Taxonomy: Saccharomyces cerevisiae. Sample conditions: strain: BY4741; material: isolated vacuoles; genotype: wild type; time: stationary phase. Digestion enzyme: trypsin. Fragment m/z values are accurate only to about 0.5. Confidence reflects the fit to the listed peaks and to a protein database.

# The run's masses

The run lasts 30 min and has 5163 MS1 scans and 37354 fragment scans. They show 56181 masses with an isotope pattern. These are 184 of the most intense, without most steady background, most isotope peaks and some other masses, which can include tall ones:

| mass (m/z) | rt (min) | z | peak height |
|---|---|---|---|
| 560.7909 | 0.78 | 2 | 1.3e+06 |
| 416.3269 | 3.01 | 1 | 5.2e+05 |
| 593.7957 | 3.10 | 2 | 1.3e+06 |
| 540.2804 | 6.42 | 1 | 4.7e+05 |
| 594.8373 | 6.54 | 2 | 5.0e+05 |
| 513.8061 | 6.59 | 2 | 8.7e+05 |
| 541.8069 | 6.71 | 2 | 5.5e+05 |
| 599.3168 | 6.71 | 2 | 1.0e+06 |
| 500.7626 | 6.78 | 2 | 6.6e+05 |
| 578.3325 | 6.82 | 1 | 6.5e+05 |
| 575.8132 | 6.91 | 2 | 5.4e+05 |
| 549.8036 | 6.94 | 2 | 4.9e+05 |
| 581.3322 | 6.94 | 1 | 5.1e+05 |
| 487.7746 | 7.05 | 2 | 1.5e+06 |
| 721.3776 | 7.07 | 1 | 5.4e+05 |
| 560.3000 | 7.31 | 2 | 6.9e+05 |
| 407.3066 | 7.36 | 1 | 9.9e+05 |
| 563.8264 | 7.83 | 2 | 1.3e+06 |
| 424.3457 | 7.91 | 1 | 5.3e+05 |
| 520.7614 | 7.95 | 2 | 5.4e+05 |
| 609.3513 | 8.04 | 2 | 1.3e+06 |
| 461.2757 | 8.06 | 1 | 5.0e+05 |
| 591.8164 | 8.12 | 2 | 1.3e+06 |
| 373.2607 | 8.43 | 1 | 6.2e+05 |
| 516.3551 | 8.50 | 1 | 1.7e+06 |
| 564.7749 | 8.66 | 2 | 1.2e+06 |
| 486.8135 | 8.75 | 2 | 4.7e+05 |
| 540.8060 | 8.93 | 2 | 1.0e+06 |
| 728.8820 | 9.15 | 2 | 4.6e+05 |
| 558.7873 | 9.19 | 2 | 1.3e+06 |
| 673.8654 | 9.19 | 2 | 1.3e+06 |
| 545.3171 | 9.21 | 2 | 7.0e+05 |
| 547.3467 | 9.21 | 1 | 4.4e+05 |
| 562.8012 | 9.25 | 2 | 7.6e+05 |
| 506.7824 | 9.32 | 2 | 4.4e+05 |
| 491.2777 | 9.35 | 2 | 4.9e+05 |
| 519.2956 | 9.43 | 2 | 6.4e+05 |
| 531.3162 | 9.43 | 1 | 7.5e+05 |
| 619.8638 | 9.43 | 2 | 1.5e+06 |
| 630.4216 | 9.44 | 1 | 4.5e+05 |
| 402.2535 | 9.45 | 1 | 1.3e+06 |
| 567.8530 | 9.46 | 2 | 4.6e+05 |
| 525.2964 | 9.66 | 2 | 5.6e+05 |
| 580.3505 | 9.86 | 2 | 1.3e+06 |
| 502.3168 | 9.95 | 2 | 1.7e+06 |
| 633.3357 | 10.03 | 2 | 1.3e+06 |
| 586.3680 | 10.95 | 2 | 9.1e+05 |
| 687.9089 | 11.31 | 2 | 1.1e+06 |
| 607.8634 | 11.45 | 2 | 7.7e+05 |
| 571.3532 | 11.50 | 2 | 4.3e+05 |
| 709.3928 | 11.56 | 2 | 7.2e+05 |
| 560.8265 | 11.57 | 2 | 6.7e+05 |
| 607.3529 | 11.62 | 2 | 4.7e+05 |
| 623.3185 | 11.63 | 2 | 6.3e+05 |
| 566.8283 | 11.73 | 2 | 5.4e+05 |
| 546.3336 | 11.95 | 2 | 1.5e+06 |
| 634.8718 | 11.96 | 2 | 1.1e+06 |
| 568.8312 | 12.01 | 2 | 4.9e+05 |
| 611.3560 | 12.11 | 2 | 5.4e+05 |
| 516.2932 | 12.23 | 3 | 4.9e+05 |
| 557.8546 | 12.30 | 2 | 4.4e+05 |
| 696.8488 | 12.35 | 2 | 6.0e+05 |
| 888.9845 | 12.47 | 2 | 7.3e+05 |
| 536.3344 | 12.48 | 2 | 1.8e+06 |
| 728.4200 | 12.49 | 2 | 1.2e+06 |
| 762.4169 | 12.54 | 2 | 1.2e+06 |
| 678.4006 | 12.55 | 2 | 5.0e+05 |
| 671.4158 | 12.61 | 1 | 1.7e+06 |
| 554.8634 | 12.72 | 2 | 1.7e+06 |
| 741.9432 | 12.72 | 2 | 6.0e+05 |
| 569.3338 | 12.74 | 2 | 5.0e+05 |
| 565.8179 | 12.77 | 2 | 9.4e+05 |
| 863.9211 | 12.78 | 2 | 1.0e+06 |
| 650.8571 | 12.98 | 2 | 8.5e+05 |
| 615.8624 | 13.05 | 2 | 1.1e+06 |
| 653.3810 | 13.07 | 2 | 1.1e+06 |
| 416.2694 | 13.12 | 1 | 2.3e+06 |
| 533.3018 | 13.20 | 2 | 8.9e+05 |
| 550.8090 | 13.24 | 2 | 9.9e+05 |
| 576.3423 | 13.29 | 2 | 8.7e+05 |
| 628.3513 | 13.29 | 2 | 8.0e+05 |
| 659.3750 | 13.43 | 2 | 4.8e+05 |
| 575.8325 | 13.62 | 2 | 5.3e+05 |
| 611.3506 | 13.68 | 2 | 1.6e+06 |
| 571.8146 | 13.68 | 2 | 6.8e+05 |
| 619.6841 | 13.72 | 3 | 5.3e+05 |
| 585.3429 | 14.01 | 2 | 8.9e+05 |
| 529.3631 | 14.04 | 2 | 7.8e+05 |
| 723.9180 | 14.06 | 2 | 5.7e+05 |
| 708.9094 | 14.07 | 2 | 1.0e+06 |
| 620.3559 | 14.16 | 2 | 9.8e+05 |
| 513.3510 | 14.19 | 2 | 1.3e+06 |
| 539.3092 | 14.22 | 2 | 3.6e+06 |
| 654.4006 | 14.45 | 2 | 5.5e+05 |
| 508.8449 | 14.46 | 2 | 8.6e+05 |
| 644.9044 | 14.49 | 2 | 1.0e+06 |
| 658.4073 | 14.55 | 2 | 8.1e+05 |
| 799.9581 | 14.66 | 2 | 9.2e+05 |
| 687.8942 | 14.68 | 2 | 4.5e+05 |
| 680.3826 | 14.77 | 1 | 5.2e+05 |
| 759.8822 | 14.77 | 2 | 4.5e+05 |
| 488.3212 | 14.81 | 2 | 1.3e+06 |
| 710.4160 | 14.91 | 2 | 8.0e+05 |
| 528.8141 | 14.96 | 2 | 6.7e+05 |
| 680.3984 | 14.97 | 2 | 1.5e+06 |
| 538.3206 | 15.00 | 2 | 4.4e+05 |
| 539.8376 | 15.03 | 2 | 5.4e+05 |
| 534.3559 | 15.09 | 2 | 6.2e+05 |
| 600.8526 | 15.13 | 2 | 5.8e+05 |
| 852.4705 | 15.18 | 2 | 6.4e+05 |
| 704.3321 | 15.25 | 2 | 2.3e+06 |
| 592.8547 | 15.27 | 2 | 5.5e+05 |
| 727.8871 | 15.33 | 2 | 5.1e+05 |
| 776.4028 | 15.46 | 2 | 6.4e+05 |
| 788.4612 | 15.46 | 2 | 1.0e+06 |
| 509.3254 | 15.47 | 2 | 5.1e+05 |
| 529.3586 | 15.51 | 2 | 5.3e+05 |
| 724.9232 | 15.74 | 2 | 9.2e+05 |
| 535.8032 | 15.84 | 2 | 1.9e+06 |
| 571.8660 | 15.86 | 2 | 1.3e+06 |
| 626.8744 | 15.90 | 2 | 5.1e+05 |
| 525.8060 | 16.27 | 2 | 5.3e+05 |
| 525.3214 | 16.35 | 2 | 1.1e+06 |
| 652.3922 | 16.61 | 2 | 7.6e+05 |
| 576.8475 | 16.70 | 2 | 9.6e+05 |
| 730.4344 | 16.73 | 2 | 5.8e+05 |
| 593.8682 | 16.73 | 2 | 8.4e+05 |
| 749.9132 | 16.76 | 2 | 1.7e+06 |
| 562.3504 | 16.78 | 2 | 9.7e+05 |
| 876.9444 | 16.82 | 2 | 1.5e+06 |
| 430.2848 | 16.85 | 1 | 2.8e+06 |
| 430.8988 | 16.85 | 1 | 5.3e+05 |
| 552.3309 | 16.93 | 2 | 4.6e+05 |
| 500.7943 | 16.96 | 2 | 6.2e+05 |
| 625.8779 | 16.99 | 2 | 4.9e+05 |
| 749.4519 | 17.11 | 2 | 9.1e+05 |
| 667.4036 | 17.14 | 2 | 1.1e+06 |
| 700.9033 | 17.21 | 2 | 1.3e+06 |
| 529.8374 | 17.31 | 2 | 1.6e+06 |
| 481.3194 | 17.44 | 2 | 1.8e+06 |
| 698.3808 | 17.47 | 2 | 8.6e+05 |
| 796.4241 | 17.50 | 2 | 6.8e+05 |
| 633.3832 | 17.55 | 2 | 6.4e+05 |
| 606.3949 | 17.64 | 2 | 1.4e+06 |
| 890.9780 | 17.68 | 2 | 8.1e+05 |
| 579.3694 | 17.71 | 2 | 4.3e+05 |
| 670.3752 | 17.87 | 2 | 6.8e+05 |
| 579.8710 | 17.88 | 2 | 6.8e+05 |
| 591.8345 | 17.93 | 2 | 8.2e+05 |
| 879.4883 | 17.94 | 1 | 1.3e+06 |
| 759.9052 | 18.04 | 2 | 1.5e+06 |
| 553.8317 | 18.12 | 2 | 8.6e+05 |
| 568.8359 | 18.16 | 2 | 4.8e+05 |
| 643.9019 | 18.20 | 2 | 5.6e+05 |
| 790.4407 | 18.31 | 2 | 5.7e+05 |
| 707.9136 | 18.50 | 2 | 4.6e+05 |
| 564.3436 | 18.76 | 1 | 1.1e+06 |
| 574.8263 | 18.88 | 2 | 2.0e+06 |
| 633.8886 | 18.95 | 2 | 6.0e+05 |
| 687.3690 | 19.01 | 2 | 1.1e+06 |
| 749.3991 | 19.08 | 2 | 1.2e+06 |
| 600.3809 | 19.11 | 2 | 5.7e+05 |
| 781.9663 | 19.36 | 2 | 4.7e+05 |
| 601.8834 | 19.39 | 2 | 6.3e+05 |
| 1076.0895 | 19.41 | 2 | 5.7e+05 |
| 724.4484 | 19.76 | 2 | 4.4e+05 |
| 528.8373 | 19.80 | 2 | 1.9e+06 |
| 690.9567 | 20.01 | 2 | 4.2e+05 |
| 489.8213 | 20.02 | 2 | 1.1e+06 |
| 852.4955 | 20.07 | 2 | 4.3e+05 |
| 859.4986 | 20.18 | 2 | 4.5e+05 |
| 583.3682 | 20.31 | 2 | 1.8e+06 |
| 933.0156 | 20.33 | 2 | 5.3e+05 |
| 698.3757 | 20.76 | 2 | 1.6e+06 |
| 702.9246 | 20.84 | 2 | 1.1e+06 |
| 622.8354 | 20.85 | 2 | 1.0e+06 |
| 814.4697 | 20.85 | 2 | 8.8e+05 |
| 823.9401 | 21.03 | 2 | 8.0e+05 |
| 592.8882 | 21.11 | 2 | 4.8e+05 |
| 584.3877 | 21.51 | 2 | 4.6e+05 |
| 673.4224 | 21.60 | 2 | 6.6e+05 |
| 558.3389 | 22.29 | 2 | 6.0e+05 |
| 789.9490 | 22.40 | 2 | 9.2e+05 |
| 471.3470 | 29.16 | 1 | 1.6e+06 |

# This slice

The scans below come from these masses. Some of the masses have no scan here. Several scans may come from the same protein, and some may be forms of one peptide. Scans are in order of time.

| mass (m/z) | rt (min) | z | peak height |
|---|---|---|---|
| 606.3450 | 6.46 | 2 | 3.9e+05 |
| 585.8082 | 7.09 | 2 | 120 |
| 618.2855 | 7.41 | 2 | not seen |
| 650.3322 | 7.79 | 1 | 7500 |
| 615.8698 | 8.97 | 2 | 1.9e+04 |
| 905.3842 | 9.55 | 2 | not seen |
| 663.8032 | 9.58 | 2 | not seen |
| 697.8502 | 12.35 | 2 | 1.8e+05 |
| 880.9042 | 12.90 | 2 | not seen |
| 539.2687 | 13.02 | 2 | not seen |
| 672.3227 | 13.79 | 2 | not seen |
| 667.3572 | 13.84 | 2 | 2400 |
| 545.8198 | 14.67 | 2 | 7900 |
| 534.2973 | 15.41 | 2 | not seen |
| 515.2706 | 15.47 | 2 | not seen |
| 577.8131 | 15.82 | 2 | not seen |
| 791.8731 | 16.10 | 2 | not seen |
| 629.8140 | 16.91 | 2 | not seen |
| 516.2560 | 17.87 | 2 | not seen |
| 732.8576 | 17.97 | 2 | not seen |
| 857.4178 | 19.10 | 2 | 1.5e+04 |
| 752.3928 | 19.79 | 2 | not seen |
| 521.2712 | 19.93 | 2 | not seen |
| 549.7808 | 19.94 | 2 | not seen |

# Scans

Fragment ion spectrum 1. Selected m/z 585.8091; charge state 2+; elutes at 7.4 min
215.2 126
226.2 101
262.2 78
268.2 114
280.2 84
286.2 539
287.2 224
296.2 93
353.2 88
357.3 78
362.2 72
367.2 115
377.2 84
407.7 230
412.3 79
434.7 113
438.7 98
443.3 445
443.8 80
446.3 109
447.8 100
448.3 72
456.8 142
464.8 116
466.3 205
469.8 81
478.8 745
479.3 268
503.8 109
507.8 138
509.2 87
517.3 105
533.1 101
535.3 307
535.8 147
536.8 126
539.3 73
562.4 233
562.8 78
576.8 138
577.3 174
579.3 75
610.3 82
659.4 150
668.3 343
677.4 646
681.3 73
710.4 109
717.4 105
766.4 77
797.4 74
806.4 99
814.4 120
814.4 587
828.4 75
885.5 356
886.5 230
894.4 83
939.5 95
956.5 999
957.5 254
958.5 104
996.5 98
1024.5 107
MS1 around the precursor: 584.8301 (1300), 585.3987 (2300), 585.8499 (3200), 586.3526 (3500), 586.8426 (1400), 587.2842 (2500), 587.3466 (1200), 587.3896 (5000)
Leading candidate: TIAAHDNTSLK
Match probability: 0.99
Runners-up: none found
Source protein: RNA polymerase II-associated protein 1 (PAF1, P38351)
Ions assigned: y9 = 956.5, y9^2 = 478.8, y6 = 677.4, y7 = 814.4, b3 = 286.2, y8^2 = 443.3, y8 = 885.5, y10^2 = 535.3, y9+i = 957.5, y5 = 562.4, y7^2 = 407.7, y8+i = 886.5, a5 = 466.3, y6-H2O = 659.4, precursor-H2O^2 = 576.8, b2 = 215.2, b3-H2O = 268.2, b10 = 1024.5, b8-H2O = 806.4, a10 = 996.5, y9-NH3 = 939.5, b9-NH3 = 894.4, b4 = 357.3, y7-NH3 = 797.4, b7^2 = 362.2, y4 = 448.3

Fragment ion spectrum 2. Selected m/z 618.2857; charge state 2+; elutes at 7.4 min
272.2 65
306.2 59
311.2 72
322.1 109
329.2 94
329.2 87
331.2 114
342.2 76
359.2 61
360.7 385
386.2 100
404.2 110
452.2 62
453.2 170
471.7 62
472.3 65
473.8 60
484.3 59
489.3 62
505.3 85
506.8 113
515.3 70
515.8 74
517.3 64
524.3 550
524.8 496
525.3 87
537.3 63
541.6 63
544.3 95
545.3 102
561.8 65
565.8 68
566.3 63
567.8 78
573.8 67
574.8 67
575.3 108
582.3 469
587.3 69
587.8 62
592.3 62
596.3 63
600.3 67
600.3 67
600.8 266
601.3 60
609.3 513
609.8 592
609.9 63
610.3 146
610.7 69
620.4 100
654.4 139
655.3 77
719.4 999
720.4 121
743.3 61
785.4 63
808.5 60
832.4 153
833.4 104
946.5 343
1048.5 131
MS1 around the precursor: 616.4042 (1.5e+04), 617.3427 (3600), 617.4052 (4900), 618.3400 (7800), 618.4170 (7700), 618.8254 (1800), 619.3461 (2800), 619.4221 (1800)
Leading candidate: STTNLHEYDR
Match probability: 0.99
Runners-up: none found
Source protein: Vacuolar morphogenesis protein 6 (VAM6, Q07468)
Ions assigned: y5 = 719.4, y8^2 = 524.3, precursor-H2O^2 = 609.3, y4 = 582.3, y7 = 946.5, y3 = 453.2, y6 = 832.4, b6 = 654.4, y5+i = 720.4, b4 = 404.2, y6+i = 833.4, b4-H2O = 386.2, b6+i = 655.3, b5 = 517.3, a5 = 489.3

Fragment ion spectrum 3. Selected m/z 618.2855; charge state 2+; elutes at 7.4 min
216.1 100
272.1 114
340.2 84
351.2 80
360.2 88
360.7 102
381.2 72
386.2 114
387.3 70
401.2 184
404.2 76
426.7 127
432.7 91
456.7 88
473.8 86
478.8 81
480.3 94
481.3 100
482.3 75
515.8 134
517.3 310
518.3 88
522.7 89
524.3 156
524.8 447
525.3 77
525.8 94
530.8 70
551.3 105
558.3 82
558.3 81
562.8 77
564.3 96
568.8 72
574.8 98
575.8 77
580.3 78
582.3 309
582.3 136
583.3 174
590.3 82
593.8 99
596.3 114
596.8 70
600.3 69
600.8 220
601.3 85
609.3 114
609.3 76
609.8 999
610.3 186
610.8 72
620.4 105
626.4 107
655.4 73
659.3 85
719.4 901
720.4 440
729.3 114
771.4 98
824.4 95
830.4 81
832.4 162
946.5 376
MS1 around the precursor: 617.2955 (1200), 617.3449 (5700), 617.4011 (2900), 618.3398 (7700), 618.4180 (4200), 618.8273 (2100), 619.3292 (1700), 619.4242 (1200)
Same precursor as scan 2 and at about the same time. Shared peaks include scan 2's b4, b5, y4, y5, y6, y7 and y8^2.
Leading candidate: STTNLHEYDR
Match probability: 0.99
Runners-up: none found
Source protein: Vacuolar morphogenesis protein 6 (VAM6, Q07468)
Ions assigned: y5 = 719.4, y5+i = 720.4, y7 = 946.5, b5 = 517.3, y4 = 582.3, y6 = 832.4, y8^2 = 524.3, b3-H2O = 272.1, b4-H2O = 386.2, precursor-H2O^2 = 609.3, a6 = 626.4, y9^2 = 574.8, y4-H2O = 564.3, y5^2 = 360.2, b5+i = 518.3, y7^2 or b8^2 = 473.8, b4 = 404.2

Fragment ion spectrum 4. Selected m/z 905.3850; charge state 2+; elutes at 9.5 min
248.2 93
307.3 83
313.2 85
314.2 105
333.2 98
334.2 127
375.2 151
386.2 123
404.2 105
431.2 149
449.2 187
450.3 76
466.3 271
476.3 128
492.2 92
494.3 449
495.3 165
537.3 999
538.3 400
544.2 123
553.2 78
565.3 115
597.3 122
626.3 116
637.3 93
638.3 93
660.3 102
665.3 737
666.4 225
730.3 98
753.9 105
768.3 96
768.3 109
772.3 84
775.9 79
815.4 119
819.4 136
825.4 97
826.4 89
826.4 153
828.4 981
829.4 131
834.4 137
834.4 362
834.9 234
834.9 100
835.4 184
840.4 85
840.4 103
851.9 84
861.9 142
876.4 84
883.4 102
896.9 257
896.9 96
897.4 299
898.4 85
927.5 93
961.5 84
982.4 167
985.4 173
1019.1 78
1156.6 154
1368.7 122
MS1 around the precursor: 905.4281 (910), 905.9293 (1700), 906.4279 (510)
Leading candidate: AATSYC(+57.02)NDVYQSDSTK
Match probability: 0.99
Runners-up: none found
Source protein: Vacuolar morphogenesis protein 6 (VAM6, Q07468)
Ions assigned: y5 = 537.3, y7 = 828.4, y6 = 665.3, b5 = 494.3, y5+i = 538.3, y14^2 = 834.4, a5 = 466.3, y6+i = 666.4, b9 = 982.4, b5+i = 495.3, y10 = 1156.6, y7+i = 829.4, b5-H2O = 476.3, a6 = 626.3, b7 = 768.3, b8 = 883.4, y2 = 248.2, y8 = 927.5, b4-H2O = 313.2, y4 = 450.3

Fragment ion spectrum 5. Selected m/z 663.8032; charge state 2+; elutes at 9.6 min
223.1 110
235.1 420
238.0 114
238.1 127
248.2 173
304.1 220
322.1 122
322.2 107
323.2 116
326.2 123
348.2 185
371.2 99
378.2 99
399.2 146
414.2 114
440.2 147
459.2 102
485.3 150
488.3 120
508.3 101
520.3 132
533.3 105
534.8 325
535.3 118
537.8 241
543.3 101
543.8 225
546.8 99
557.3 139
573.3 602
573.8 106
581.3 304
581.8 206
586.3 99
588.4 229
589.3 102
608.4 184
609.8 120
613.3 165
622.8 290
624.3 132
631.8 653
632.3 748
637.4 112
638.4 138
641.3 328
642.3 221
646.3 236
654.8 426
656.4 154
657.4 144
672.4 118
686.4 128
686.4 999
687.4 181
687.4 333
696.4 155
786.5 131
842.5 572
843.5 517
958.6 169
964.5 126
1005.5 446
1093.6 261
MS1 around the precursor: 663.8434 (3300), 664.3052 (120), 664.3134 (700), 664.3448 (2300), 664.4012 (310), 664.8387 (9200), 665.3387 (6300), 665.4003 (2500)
Leading candidate: M(+15.99)SSYGVLSDSHK
Match probability: 0.99
Runners-up: none found
Source protein: Vacuolar morphogenesis protein 6 (VAM6, Q07468)
Ions assigned: y6 = 686.4, y5 = 573.3, y8 = 842.5, y9 = 1005.5, precursor-H2O^2 = 654.8, b2 = 235.1, b6 = 641.3, b3-H2O = 304.1, y6+i = 687.4, a6 = 613.3, b4 = 485.3, b3 = 322.1, y3 = 371.2, y10^2 = 546.8

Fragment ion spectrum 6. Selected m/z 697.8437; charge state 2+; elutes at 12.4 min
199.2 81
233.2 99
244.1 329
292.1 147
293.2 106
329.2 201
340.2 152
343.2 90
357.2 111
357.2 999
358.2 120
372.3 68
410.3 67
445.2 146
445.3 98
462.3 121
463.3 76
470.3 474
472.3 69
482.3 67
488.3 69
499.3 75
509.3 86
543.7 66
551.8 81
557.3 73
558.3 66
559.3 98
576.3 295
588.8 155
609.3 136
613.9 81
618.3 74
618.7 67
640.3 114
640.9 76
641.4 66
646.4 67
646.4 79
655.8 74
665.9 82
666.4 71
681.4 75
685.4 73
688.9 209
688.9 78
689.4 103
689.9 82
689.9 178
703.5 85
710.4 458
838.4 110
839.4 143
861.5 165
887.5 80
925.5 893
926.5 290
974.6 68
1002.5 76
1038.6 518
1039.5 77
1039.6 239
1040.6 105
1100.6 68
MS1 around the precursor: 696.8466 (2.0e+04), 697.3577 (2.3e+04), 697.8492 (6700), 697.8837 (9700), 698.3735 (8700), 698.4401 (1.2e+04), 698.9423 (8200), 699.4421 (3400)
Leading candidate: NEILSQTDM(+15.99)ISK
Match probability: 0.99
Runners-up: none found
Source protein: Protein BZZ1 (BZZ1, P38822)
Ions assigned: b3 = 357.2, y8 = 925.5, y9 = 1038.6, b4 = 470.3, y6 = 710.4, b2 = 244.1, y10^2 = 576.3, y8+i = 926.5, precursor-H2O^2 = 688.9, a3 or y3-H2O = 329.2, b3-NH3 = 340.2, y5 = 609.3, b3+i = 358.2, y7 = 838.4, y9+i = 1039.5, y11^2 = 640.9, b5 = 557.3, b6 = 685.4

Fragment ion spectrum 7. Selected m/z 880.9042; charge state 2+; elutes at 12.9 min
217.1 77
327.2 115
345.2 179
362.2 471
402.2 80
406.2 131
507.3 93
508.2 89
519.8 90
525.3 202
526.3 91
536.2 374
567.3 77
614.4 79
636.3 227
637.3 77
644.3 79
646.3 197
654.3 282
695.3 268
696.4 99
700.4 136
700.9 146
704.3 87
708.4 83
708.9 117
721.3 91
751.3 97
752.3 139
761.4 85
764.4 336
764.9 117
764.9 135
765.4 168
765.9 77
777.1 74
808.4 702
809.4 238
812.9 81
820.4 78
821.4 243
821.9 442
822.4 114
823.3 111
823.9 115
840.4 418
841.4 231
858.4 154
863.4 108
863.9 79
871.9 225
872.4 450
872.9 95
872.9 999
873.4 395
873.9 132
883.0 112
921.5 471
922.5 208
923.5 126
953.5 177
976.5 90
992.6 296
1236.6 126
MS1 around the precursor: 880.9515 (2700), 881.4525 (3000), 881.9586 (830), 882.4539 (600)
Leading candidate: LNSHDQIIADEYQNT
Match probability: 0.99
Runners-up: none found
Source protein: Glutathione reductase (GLR1, P41921)
Ions assigned: b7 = 808.4, y3 = 362.2, b8 = 921.5, y7 = 840.4, b13^2 = 764.4, b9 = 992.6, y5 = 654.3, b6 = 695.3, b14^2 = 821.4, b7+i = 809.4, y7+i = 841.4, y5-H2O = 636.3, precursor-H2O^2 = 871.9, b8+i = 922.5, y4 = 525.3, y3-NH3 = 345.2, y8 = 953.5, y6-NH3 = 752.3, b12^2 = 700.4, b11 = 1236.6, b6+i = 696.4, y6-H2O = 751.3, y4-H2O = 507.3, y4+i = 526.3, b5 = 567.3, y2-NH3 = 217.1

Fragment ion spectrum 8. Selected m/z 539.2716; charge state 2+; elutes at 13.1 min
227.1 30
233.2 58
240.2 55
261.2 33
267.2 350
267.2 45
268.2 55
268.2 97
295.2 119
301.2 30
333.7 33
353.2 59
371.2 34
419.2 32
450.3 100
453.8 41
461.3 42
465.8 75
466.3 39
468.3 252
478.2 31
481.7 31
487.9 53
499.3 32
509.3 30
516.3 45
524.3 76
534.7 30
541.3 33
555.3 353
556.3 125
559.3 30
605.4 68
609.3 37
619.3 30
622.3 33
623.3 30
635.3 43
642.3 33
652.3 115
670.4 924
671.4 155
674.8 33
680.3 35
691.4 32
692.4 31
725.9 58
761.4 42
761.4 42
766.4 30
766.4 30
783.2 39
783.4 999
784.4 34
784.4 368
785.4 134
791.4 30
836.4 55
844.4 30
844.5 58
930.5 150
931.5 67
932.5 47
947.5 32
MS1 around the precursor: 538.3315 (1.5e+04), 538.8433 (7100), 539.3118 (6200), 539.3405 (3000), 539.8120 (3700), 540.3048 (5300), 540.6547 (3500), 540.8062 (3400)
Leading candidate: FFIDSPHSK
Match probability: 0.99
Runners-up: none found
Source protein: Vacuolar morphogenesis protein 6 (VAM6, Q07468)
Ions assigned: y7 = 783.4, y6 = 670.4, y5 = 555.3, a2 = 267.2, y4 = 468.3, y6+i = 671.4, y8 = 930.5, y5+i = 556.3, b2 = 295.2, y6-H2O = 652.3, y4-H2O = 450.3, b8 = 931.5, y3-H2O = 353.2, b7 = 844.5, b8+i = 932.5, y3 = 371.2, y7+i = 784.4, y7-NH3 = 766.4

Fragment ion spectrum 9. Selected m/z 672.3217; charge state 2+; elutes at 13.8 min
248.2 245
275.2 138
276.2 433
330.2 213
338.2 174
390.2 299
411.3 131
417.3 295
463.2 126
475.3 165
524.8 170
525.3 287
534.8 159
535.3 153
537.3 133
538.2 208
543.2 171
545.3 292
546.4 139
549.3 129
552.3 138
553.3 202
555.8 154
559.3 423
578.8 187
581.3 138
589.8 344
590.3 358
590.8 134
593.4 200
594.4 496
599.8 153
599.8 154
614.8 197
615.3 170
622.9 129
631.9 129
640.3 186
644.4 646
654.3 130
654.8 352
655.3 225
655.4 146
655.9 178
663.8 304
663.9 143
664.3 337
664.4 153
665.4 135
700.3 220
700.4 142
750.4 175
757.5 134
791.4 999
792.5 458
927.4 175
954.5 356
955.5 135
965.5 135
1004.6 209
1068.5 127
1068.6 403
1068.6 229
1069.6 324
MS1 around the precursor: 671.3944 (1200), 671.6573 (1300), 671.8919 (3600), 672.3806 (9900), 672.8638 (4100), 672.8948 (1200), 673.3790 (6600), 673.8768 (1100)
Leading candidate: FQNYM(+15.99)VQLER
Match probability: 0.99
Runners-up: none found
Source protein: Vacuolar morphogenesis protein 6 (VAM6, Q07468)
Ions assigned: y6 = 791.4, y5 = 644.4, y6+i = 792.5, b2 = 276.2, y8 = 1068.6, y7 = 954.5, b3 = 390.2, y3 = 417.3, y4 = 545.3, a4 = 525.3, a2 = 248.2, b5 = 700.3, b4 = 553.3, b7 = 927.4, y8^2 = 534.8, b4-H2O = 535.3, y4+i = 546.4, y7+i = 955.5

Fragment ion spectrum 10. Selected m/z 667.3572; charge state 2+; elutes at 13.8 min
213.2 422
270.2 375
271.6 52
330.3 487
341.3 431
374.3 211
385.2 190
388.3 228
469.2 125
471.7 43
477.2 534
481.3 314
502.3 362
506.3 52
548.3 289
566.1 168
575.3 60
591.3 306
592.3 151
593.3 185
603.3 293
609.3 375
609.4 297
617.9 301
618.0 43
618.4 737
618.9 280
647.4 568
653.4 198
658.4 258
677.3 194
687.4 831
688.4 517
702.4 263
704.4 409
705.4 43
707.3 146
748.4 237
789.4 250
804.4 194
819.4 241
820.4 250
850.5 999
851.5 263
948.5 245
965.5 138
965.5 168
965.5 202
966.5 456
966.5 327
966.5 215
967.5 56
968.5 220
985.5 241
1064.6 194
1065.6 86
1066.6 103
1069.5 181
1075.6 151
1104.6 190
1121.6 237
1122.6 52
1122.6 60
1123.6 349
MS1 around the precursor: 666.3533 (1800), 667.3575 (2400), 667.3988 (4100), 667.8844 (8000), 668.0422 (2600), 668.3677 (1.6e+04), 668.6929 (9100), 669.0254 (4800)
Leading candidate: VLGVDYGQQNIK
Match probability: 0.99
Runners-up: none found
Source protein: Heat shock protein 70 homolog LHS1 (LHS1, P36016)
Ions assigned: y7 = 850.5, y6 = 687.4, b6 = 647.4, a4 = 341.3, b2 = 213.2, b7 = 704.4, b3 = 270.2, y4 = 502.3, y11^2 = 617.9, y7+i = 851.5, precursor-H2O^2 = 658.4, y8-NH3 = 948.5, y10 = 1121.6, y3 = 374.3, y8 = 965.5, y9 = 1064.6, y10-NH3 = 1104.6, y9+i = 1065.6, y10+i = 1122.6, b7+i = 705.4

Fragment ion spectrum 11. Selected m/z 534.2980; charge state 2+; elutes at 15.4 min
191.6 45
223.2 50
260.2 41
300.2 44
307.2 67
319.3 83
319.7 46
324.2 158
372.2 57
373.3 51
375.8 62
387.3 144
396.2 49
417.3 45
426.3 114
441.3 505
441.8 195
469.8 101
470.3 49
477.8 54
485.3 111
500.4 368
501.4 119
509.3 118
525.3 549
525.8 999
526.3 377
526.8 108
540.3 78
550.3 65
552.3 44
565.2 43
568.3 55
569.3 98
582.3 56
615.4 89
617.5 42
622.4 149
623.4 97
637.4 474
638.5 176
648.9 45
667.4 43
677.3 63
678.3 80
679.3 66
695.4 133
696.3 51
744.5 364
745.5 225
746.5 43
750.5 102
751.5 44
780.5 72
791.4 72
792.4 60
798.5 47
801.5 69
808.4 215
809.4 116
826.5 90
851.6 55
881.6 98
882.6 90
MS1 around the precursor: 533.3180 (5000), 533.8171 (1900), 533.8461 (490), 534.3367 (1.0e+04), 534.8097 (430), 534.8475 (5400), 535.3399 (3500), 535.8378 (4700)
Leading candidate: WHEELLLK
Match probability: 0.99
Runners-up: none found
Source protein: Uncharacterized vacuolar membrane protein YNL115C (YNL115C, P53925) (or a close relative)
Ions assigned: precursor-H2O^2 = 525.3, y7^2 = 441.3, y6 = 744.5, y6+i = 745.5, b6 = 808.4, b2 = 324.2, b5 = 695.4, b6+i = 809.4, y7 = 881.6, y5 = 615.4, a6 = 780.5, b5-H2O = 677.3, b4 = 582.3, y3 = 373.3, b5+i = 696.3, a5 = 667.4, y2 = 260.2

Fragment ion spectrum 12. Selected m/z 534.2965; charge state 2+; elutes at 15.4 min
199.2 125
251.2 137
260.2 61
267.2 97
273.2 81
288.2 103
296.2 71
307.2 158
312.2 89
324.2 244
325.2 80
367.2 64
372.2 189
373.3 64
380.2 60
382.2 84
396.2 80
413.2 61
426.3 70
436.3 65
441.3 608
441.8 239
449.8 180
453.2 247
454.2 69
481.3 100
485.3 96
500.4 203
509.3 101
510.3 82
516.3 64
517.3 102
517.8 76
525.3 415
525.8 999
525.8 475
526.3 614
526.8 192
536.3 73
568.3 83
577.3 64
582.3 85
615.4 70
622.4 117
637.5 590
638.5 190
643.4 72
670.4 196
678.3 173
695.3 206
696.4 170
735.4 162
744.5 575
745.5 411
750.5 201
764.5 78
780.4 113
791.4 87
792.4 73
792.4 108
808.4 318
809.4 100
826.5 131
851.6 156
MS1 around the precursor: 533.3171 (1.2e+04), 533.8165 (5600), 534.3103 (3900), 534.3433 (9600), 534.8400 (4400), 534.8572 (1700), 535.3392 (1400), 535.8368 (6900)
The same precursor as scan 11 and at about the same time. The peaks in common include that scan's b4, b5, b6, y2, y3, y5, y6 and y7^2.
Leading candidate: WHEELLLK
Match probability: 0.99
Runners-up: none found
Source protein: Uncharacterized vacuolar membrane protein YNL115C (YNL115C, P53925) (or a close relative)
Ions assigned: y7^2 = 441.3, y6 = 744.5, precursor-H2O^2 = 525.3, b6 = 808.4, b3 = 453.2, b2 = 324.2, b5 = 695.3, a6 = 780.4, b6+i = 809.4, b4 = 582.3, a2 = 296.2, y5 = 615.4, b3+i = 454.2, y3 = 373.3, y2 = 260.2

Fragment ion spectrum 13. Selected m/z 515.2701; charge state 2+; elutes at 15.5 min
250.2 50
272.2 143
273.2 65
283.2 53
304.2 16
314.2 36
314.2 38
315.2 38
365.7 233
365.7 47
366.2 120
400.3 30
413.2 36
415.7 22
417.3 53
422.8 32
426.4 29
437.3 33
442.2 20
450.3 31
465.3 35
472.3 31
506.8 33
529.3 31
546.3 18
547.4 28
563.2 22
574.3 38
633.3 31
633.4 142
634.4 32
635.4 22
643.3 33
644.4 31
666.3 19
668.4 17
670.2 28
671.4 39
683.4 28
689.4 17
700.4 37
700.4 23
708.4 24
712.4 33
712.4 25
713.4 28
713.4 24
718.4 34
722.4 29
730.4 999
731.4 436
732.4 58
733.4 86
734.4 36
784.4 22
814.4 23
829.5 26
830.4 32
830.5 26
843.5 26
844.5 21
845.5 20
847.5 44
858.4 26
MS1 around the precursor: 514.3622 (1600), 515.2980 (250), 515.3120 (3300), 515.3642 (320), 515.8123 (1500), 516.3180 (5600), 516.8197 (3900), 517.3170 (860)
Leading candidate: WLPSEIER
Match probability: 0.99
Runners-up: none found
Source protein: Uncharacterized vacuolar membrane protein YNL115C (YNL115C, P53925) (or a close relative)
Ions assigned: y6 = 730.4, y6+i = 731.4, y6^2 = 365.7, a2 = 272.2, y5 = 633.4, y3 = 417.3, y6-H2O = 712.4, y5+i = 634.4, y4-NH3 = 529.3, y3-NH3 = 400.3, y7 = 843.5, b6-H2O = 708.4, y2 = 304.2

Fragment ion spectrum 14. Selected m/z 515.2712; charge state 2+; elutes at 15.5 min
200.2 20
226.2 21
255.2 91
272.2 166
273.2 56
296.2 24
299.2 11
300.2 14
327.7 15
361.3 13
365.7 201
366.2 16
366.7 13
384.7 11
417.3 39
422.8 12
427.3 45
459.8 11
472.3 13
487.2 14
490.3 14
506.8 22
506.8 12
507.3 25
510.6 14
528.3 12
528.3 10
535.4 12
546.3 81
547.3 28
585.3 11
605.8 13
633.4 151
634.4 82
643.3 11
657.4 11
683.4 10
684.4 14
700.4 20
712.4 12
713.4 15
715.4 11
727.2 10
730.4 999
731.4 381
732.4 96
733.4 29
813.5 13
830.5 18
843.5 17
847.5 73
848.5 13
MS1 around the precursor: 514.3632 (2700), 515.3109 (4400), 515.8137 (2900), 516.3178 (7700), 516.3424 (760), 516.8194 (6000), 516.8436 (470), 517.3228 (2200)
Same precursor as scan 13 and at about the same time. Shared peaks include that scan's y3, y5, y6 and y6^2.
Leading candidate: WLPSEIER
Match probability: 0.99
Runners-up: none found
Source protein: Uncharacterized vacuolar membrane protein YNL115C (YNL115C, P53925) (or a close relative)
Ions assigned: y6 = 730.4, y6+i = 731.4, y6^2 = 365.7, a2 = 272.2, y5 = 633.4, y5+i = 634.4, y4 = 546.3, y3 = 417.3, y4+i = 547.3

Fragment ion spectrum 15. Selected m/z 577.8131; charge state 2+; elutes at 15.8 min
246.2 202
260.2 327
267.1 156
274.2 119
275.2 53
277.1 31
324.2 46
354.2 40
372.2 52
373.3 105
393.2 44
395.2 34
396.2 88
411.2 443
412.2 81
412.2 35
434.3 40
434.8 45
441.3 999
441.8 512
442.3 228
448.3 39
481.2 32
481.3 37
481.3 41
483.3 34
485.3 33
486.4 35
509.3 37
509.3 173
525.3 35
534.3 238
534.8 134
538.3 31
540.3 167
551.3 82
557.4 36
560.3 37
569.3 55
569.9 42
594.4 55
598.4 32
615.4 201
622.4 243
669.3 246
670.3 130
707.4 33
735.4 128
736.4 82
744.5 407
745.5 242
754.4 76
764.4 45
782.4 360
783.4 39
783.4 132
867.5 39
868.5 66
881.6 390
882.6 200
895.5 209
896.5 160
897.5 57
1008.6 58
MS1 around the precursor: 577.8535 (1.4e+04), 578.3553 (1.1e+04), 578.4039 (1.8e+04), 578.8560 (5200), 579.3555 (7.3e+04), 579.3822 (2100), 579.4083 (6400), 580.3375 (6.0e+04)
Compared with scan 11, the neutral mass is about 87.03 Da heavier. The peaks in common include scan 11's y2, y3, y5, y6, y7 and y7^2. Shifted by that mass: scan 11's b2 to 411.2 (b3 here), b4 to 669.3 (b5 here), b5 to 782.4 (b6 here), b6 to 895.5 (b7 here).
Leading candidate: SWHEELLLK
Match probability: 0.99
Runners-up: none found
Source protein: Uncharacterized vacuolar membrane protein YNL115C (YNL115C, P53925) (or a close relative)
Ions assigned: y7^2 = 441.3, b3 = 411.2, y6 = 744.5, y7 = 881.6, b6 = 782.4, y2 = 260.2, b5 = 669.3, y6+i = 745.5, y8^2 = 534.3, b7 = 895.5, a2 = 246.2, y5 = 615.4, y7+i = 882.6, b4 = 540.3, b5+i = 670.3, b2 = 274.2, y3 = 373.3, b3+i = 412.2, a6 = 754.4, b8 = 1008.6, b6-H2O = 764.4, b3-H2O = 393.2, b6+i = 783.4, a7 = 867.5, y4 = 486.4, y5-NH3 = 598.4

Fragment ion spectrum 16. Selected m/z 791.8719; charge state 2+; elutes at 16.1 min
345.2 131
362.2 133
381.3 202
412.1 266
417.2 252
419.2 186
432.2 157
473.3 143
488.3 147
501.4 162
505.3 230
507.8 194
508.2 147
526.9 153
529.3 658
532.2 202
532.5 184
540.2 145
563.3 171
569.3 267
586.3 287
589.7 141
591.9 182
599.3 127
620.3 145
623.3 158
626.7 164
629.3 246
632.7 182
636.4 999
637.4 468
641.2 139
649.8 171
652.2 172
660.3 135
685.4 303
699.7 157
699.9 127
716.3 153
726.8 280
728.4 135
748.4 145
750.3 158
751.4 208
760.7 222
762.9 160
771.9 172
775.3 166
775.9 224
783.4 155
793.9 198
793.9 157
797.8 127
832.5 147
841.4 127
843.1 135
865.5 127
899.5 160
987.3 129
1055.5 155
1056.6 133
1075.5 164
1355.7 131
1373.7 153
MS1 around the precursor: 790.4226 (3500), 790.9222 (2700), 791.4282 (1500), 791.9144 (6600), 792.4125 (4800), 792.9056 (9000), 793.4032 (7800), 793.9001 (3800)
Leading candidate: SPTENGVFDPASYAK
Match probability: 0.99
Runners-up: none found
Source protein: Large ribosomal subunit protein eL22A (RPL22A, P05749)
Ions assigned: y6 = 636.4, b5 = 529.3, y6+i = 637.4, b7 = 685.4, b6 = 586.3, b6-NH3 = 569.3, y7 = 751.4, y3 = 381.3, a5 = 501.4, b8 = 832.5, y14^2 = 748.4, y13^2 = 699.9

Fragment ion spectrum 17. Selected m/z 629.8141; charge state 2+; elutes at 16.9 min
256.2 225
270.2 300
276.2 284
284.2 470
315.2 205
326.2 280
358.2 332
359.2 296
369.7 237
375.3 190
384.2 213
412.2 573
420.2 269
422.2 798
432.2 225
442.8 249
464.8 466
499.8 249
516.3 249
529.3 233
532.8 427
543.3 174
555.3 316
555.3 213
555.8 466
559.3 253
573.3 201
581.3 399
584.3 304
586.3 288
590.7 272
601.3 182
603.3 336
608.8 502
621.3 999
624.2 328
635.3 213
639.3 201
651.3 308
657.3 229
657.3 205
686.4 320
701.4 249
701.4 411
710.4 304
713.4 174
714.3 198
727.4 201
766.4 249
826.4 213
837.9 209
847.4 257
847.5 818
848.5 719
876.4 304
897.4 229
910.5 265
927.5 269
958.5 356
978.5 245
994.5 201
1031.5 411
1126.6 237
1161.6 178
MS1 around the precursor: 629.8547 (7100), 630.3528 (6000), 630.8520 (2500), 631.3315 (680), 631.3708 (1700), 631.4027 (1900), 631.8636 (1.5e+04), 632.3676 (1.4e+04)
Leading candidate: PWQFPNNIDK
Match probability: 0.99
Runners-up: none found
Source protein: FAS1 domain-containing protein YDR262W (YDR262W, Q12331)
Ions assigned: y7 = 847.5, b3 = 412.2, b2 = 284.2, y9^2 = 581.3, y5 = 603.3, y5-NH3 = 586.3, b4 = 559.3, a2 = 256.2, a3 = 384.2, b5-NH3 = 639.3, y3 = 375.3, y9 = 1161.6

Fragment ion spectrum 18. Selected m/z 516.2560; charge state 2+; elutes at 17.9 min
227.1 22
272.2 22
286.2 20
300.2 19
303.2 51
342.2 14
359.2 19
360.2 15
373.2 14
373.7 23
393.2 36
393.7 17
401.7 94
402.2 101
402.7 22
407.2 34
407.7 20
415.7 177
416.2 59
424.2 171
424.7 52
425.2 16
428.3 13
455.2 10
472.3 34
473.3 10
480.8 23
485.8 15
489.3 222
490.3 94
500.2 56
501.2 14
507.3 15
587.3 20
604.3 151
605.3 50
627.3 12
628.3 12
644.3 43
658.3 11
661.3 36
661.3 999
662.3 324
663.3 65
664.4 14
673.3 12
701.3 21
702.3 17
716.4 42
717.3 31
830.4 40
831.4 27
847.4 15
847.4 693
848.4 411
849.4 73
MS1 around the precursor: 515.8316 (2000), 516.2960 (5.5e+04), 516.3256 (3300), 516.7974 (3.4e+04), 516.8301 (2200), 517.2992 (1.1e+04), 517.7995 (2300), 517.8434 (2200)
Leading candidate: ALWGDWQR
Match probability: 0.99
Runners-up: none found
Source protein: Uncharacterized vacuolar membrane protein YNL115C (YNL115C, P53925) (or a close relative)
Ions assigned: y5 = 661.3, y6 = 847.4, y6+i = 848.4, y5+i = 662.3, y3 = 489.3, y6^2 = 424.2, y4 = 604.3, y3+i = 490.3, y2 = 303.2, y4+i = 605.3, y5-NH3 = 644.3, y6-NH3 = 830.4, y6-NH3+i = 831.4, y7^2 = 480.8, a6 = 701.3, y4-NH3 = 587.3

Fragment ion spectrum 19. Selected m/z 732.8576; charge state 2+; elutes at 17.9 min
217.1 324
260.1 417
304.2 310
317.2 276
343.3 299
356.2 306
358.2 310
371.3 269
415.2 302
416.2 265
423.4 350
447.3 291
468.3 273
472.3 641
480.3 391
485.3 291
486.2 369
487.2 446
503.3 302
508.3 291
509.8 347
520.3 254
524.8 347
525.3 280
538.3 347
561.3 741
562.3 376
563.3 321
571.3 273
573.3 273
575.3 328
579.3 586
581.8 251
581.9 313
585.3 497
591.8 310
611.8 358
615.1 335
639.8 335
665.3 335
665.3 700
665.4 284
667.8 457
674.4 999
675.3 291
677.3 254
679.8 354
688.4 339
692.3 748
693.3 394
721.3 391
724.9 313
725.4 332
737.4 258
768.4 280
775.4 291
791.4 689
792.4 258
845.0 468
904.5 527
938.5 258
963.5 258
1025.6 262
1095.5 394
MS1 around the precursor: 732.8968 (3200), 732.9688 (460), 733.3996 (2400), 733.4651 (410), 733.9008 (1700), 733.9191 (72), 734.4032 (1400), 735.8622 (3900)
Leading candidate: HYDYLVIGGGSGGVA
Match probability: 0.99
Runners-up: none found
Source protein: Glutathione reductase (GLR1, P41921)
Ions assigned: y9 = 674.4, b5 = 692.3, y8 = 561.3, b6 = 791.4, b4 = 579.3, b7 = 904.5, b5+i = 693.3, y6 = 447.3, y9+i = 675.3, b3 = 416.2, b6+i = 792.4, b11^2 = 581.8

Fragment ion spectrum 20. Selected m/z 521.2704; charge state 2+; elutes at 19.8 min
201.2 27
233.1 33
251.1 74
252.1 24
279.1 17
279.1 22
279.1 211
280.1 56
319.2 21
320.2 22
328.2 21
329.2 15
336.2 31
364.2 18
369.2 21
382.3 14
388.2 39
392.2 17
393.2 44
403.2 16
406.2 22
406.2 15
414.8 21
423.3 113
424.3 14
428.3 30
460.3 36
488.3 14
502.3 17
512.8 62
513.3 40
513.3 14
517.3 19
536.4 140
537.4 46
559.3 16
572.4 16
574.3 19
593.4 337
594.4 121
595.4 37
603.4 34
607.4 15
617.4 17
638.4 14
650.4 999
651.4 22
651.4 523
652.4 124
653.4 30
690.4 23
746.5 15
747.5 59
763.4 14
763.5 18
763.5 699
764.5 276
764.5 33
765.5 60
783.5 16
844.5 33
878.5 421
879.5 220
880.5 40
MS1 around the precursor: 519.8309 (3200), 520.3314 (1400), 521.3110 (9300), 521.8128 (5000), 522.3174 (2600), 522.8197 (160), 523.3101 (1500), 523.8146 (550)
Leading candidate: YDLGGLFTR
Match probability: 0.99
Runners-up: none found
Source protein: Uncharacterized vacuolar membrane protein YNL115C (YNL115C, P53925) (or a close relative)
Ions assigned: y6 = 650.4, y7 = 763.5, y8 = 878.5, y5 = 593.4, y7+i = 764.5, y8+i = 879.5, b2 = 279.1, y4 = 536.4, y5+i = 594.4, y3 = 423.3, a2 = 251.1, y4+i = 537.4, y3-NH3 = 406.2, y6+i = 651.4, y3+i = 424.3

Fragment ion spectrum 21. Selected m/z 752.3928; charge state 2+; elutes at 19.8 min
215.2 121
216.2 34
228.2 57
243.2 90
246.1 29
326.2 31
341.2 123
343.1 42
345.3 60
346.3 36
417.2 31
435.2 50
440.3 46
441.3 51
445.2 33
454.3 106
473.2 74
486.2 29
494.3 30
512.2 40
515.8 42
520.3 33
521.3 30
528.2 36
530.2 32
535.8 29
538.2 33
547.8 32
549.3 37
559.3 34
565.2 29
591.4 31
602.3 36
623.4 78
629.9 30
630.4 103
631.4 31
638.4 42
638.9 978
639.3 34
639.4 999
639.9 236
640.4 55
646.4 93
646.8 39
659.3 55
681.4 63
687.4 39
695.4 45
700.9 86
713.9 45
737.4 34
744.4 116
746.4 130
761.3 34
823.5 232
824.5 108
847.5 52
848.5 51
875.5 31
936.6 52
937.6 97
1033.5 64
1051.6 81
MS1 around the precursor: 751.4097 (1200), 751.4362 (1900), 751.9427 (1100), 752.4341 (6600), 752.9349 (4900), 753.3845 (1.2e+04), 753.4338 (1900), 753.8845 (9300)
Leading candidate: NLPQDISLYDIGR
Match probability: 0.99
Runners-up: none found
Source protein: Vacuolar morphogenesis protein 6 (VAM6, Q07468)
Ions assigned: y11^2 = 638.9, y7 = 823.5, y2-NH3 = 215.2, precursor-NH3^2 = 744.4, y7+i = 824.5, y9 = 1051.6, y5 = 623.4, y9-H2O = 1033.5, b6 = 681.4, y3 = 345.3, b2 = 228.2, y8 = 936.6, b4-H2O = 435.2, y12^2 = 695.4

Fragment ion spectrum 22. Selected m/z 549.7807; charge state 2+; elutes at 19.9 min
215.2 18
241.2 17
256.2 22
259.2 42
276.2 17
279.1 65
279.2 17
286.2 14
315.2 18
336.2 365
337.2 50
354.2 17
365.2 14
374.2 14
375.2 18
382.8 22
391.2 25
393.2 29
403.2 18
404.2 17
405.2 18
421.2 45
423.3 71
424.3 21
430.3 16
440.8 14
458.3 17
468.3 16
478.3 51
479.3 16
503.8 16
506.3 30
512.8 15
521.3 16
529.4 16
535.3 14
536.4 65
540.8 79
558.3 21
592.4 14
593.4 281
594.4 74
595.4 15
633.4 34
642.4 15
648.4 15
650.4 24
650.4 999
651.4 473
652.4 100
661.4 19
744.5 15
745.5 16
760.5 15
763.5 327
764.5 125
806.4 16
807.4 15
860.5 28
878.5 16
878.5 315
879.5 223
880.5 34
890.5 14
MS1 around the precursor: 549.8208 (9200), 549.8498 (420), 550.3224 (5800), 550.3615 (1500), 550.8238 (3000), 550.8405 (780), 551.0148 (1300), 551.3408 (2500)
Compared with scan 20, the neutral mass is about 57.02 Da heavier. Recurring here: scan 20's y3, y4, y5, y6, y7 and y8. Shifted by that mass: scan 20's b2 to 336.2 (b3 here).
Leading candidate: GYDLGGLFTR
Match probability: 0.99
Runners-up: none found
Source protein: Uncharacterized vacuolar membrane protein YNL115C (YNL115C, P53925) (or a close relative)
Ions assigned: y6 = 650.4, y6+i = 651.4, b3 = 336.2, y7 = 763.5, y8 = 878.5, y5 = 593.4, y8+i = 879.5, y7+i = 764.5, precursor-H2O^2 = 540.8, y5+i = 594.4, y3 = 423.3, y4 = 536.4, a5 = 478.3, a4 = 421.2, y2-NH3 = 259.2, y6-NH3 = 633.4, b5 = 506.3, y8-H2O = 860.5, y3+i = 424.3

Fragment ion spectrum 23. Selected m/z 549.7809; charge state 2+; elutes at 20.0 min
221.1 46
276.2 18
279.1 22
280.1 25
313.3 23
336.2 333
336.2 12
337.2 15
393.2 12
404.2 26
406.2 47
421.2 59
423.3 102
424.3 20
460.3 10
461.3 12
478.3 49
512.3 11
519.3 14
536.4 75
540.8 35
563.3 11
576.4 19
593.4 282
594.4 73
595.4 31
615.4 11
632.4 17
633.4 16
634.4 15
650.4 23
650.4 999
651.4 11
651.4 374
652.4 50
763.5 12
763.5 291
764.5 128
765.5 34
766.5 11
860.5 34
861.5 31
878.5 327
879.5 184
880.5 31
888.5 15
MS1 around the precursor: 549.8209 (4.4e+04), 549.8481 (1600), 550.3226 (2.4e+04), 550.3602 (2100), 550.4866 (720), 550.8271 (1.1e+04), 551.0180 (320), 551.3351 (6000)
Same precursor as scan 22 and at about the same time. The peaks in common include scan 22's b3, y3, y4, y5, y6, y7 and y8.
Leading candidate: GYDLGGLFTR
Match probability: 0.99
Runners-up: none found
Source protein: Uncharacterized vacuolar membrane protein YNL115C (YNL115C, P53925) (or a close relative)
Ions assigned: y6 = 650.4, b3 = 336.2, y8 = 878.5, y7 = 763.5, y5 = 593.4, y8+i = 879.5, y7+i = 764.5, y3 = 423.3, y4 = 536.4, y5+i = 594.4, a4 = 421.2, a5 = 478.3, y3-NH3 = 406.2, b2 = 221.1, precursor-H2O^2 = 540.8, y8-H2O = 860.5, y3+i = 424.3, y2 = 276.2, y6+i = 651.4, b6 = 563.3

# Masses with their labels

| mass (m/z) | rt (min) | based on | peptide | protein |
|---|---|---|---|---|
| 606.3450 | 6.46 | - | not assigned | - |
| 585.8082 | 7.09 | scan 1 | TIAAHDNTSLK | PAF1 |
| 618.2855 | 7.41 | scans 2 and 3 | STTNLHEYDR | VAM6 |
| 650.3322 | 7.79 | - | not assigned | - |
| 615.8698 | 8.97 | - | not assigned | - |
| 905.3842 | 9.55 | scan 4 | AATSYC(+57.02)NDVYQSDSTK | VAM6 |
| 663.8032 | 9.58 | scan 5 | M(+15.99)SSYGVLSDSHK | VAM6 |
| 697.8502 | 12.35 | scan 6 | NEILSQTDM(+15.99)ISK | BZZ1 |
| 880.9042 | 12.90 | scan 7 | LNSHDQIIADEYQNT | GLR1 |
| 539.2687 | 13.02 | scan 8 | FFIDSPHSK | VAM6 |
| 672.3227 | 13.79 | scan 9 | FQNYM(+15.99)VQLER | VAM6 |
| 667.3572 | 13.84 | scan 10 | VLGVDYGQQNIK | LHS1 |
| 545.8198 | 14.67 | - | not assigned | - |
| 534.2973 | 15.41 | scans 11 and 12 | WHEELLLK | YNL115C (or a close relative) |
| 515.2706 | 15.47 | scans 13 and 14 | WLPSEIER | YNL115C (or a close relative) |
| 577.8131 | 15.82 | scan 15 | SWHEELLLK | YNL115C (or a close relative) |
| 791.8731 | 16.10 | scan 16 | SPTENGVFDPASYAK | RPL22A |
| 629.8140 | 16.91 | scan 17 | PWQFPNNIDK | YDR262W |
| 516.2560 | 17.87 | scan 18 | ALWGDWQR | YNL115C (or a close relative) |
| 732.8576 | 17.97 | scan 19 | HYDYLVIGGGSGGVA | GLR1 |
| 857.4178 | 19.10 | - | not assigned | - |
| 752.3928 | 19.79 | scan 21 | NLPQDISLYDIGR | VAM6 |
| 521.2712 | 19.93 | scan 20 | YDLGGLFTR | YNL115C (or a close relative) |
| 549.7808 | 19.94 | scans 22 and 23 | GYDLGGLFTR | YNL115C (or a close relative) |

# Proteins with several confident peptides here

- Scans 2, 3, 4, 5, 8, 9 and 21: 6 peptides of Vacuolar morphogenesis protein 6 (VAM6, Q07468). These scans cover residues 92-101, 415-423, 457-466, 864-879, 923-935 and 973-984 of its 1049 residues.
- Scans 7 and 19: 2 peptides of Glutathione reductase (GLR1, P41921). These scans cover residues 23-37 and 310-324 of its 483 residues.
- Scans 11, 12, 13, 14, 15, 18, 20, 22 and 23: 6 peptides of Uncharacterized vacuolar membrane protein YNL115C (YNL115C, P53925). These scans cover residues 424-433, 451-459, 493-500 and 589-596 of its 644 residues. Each could also come from a close relative.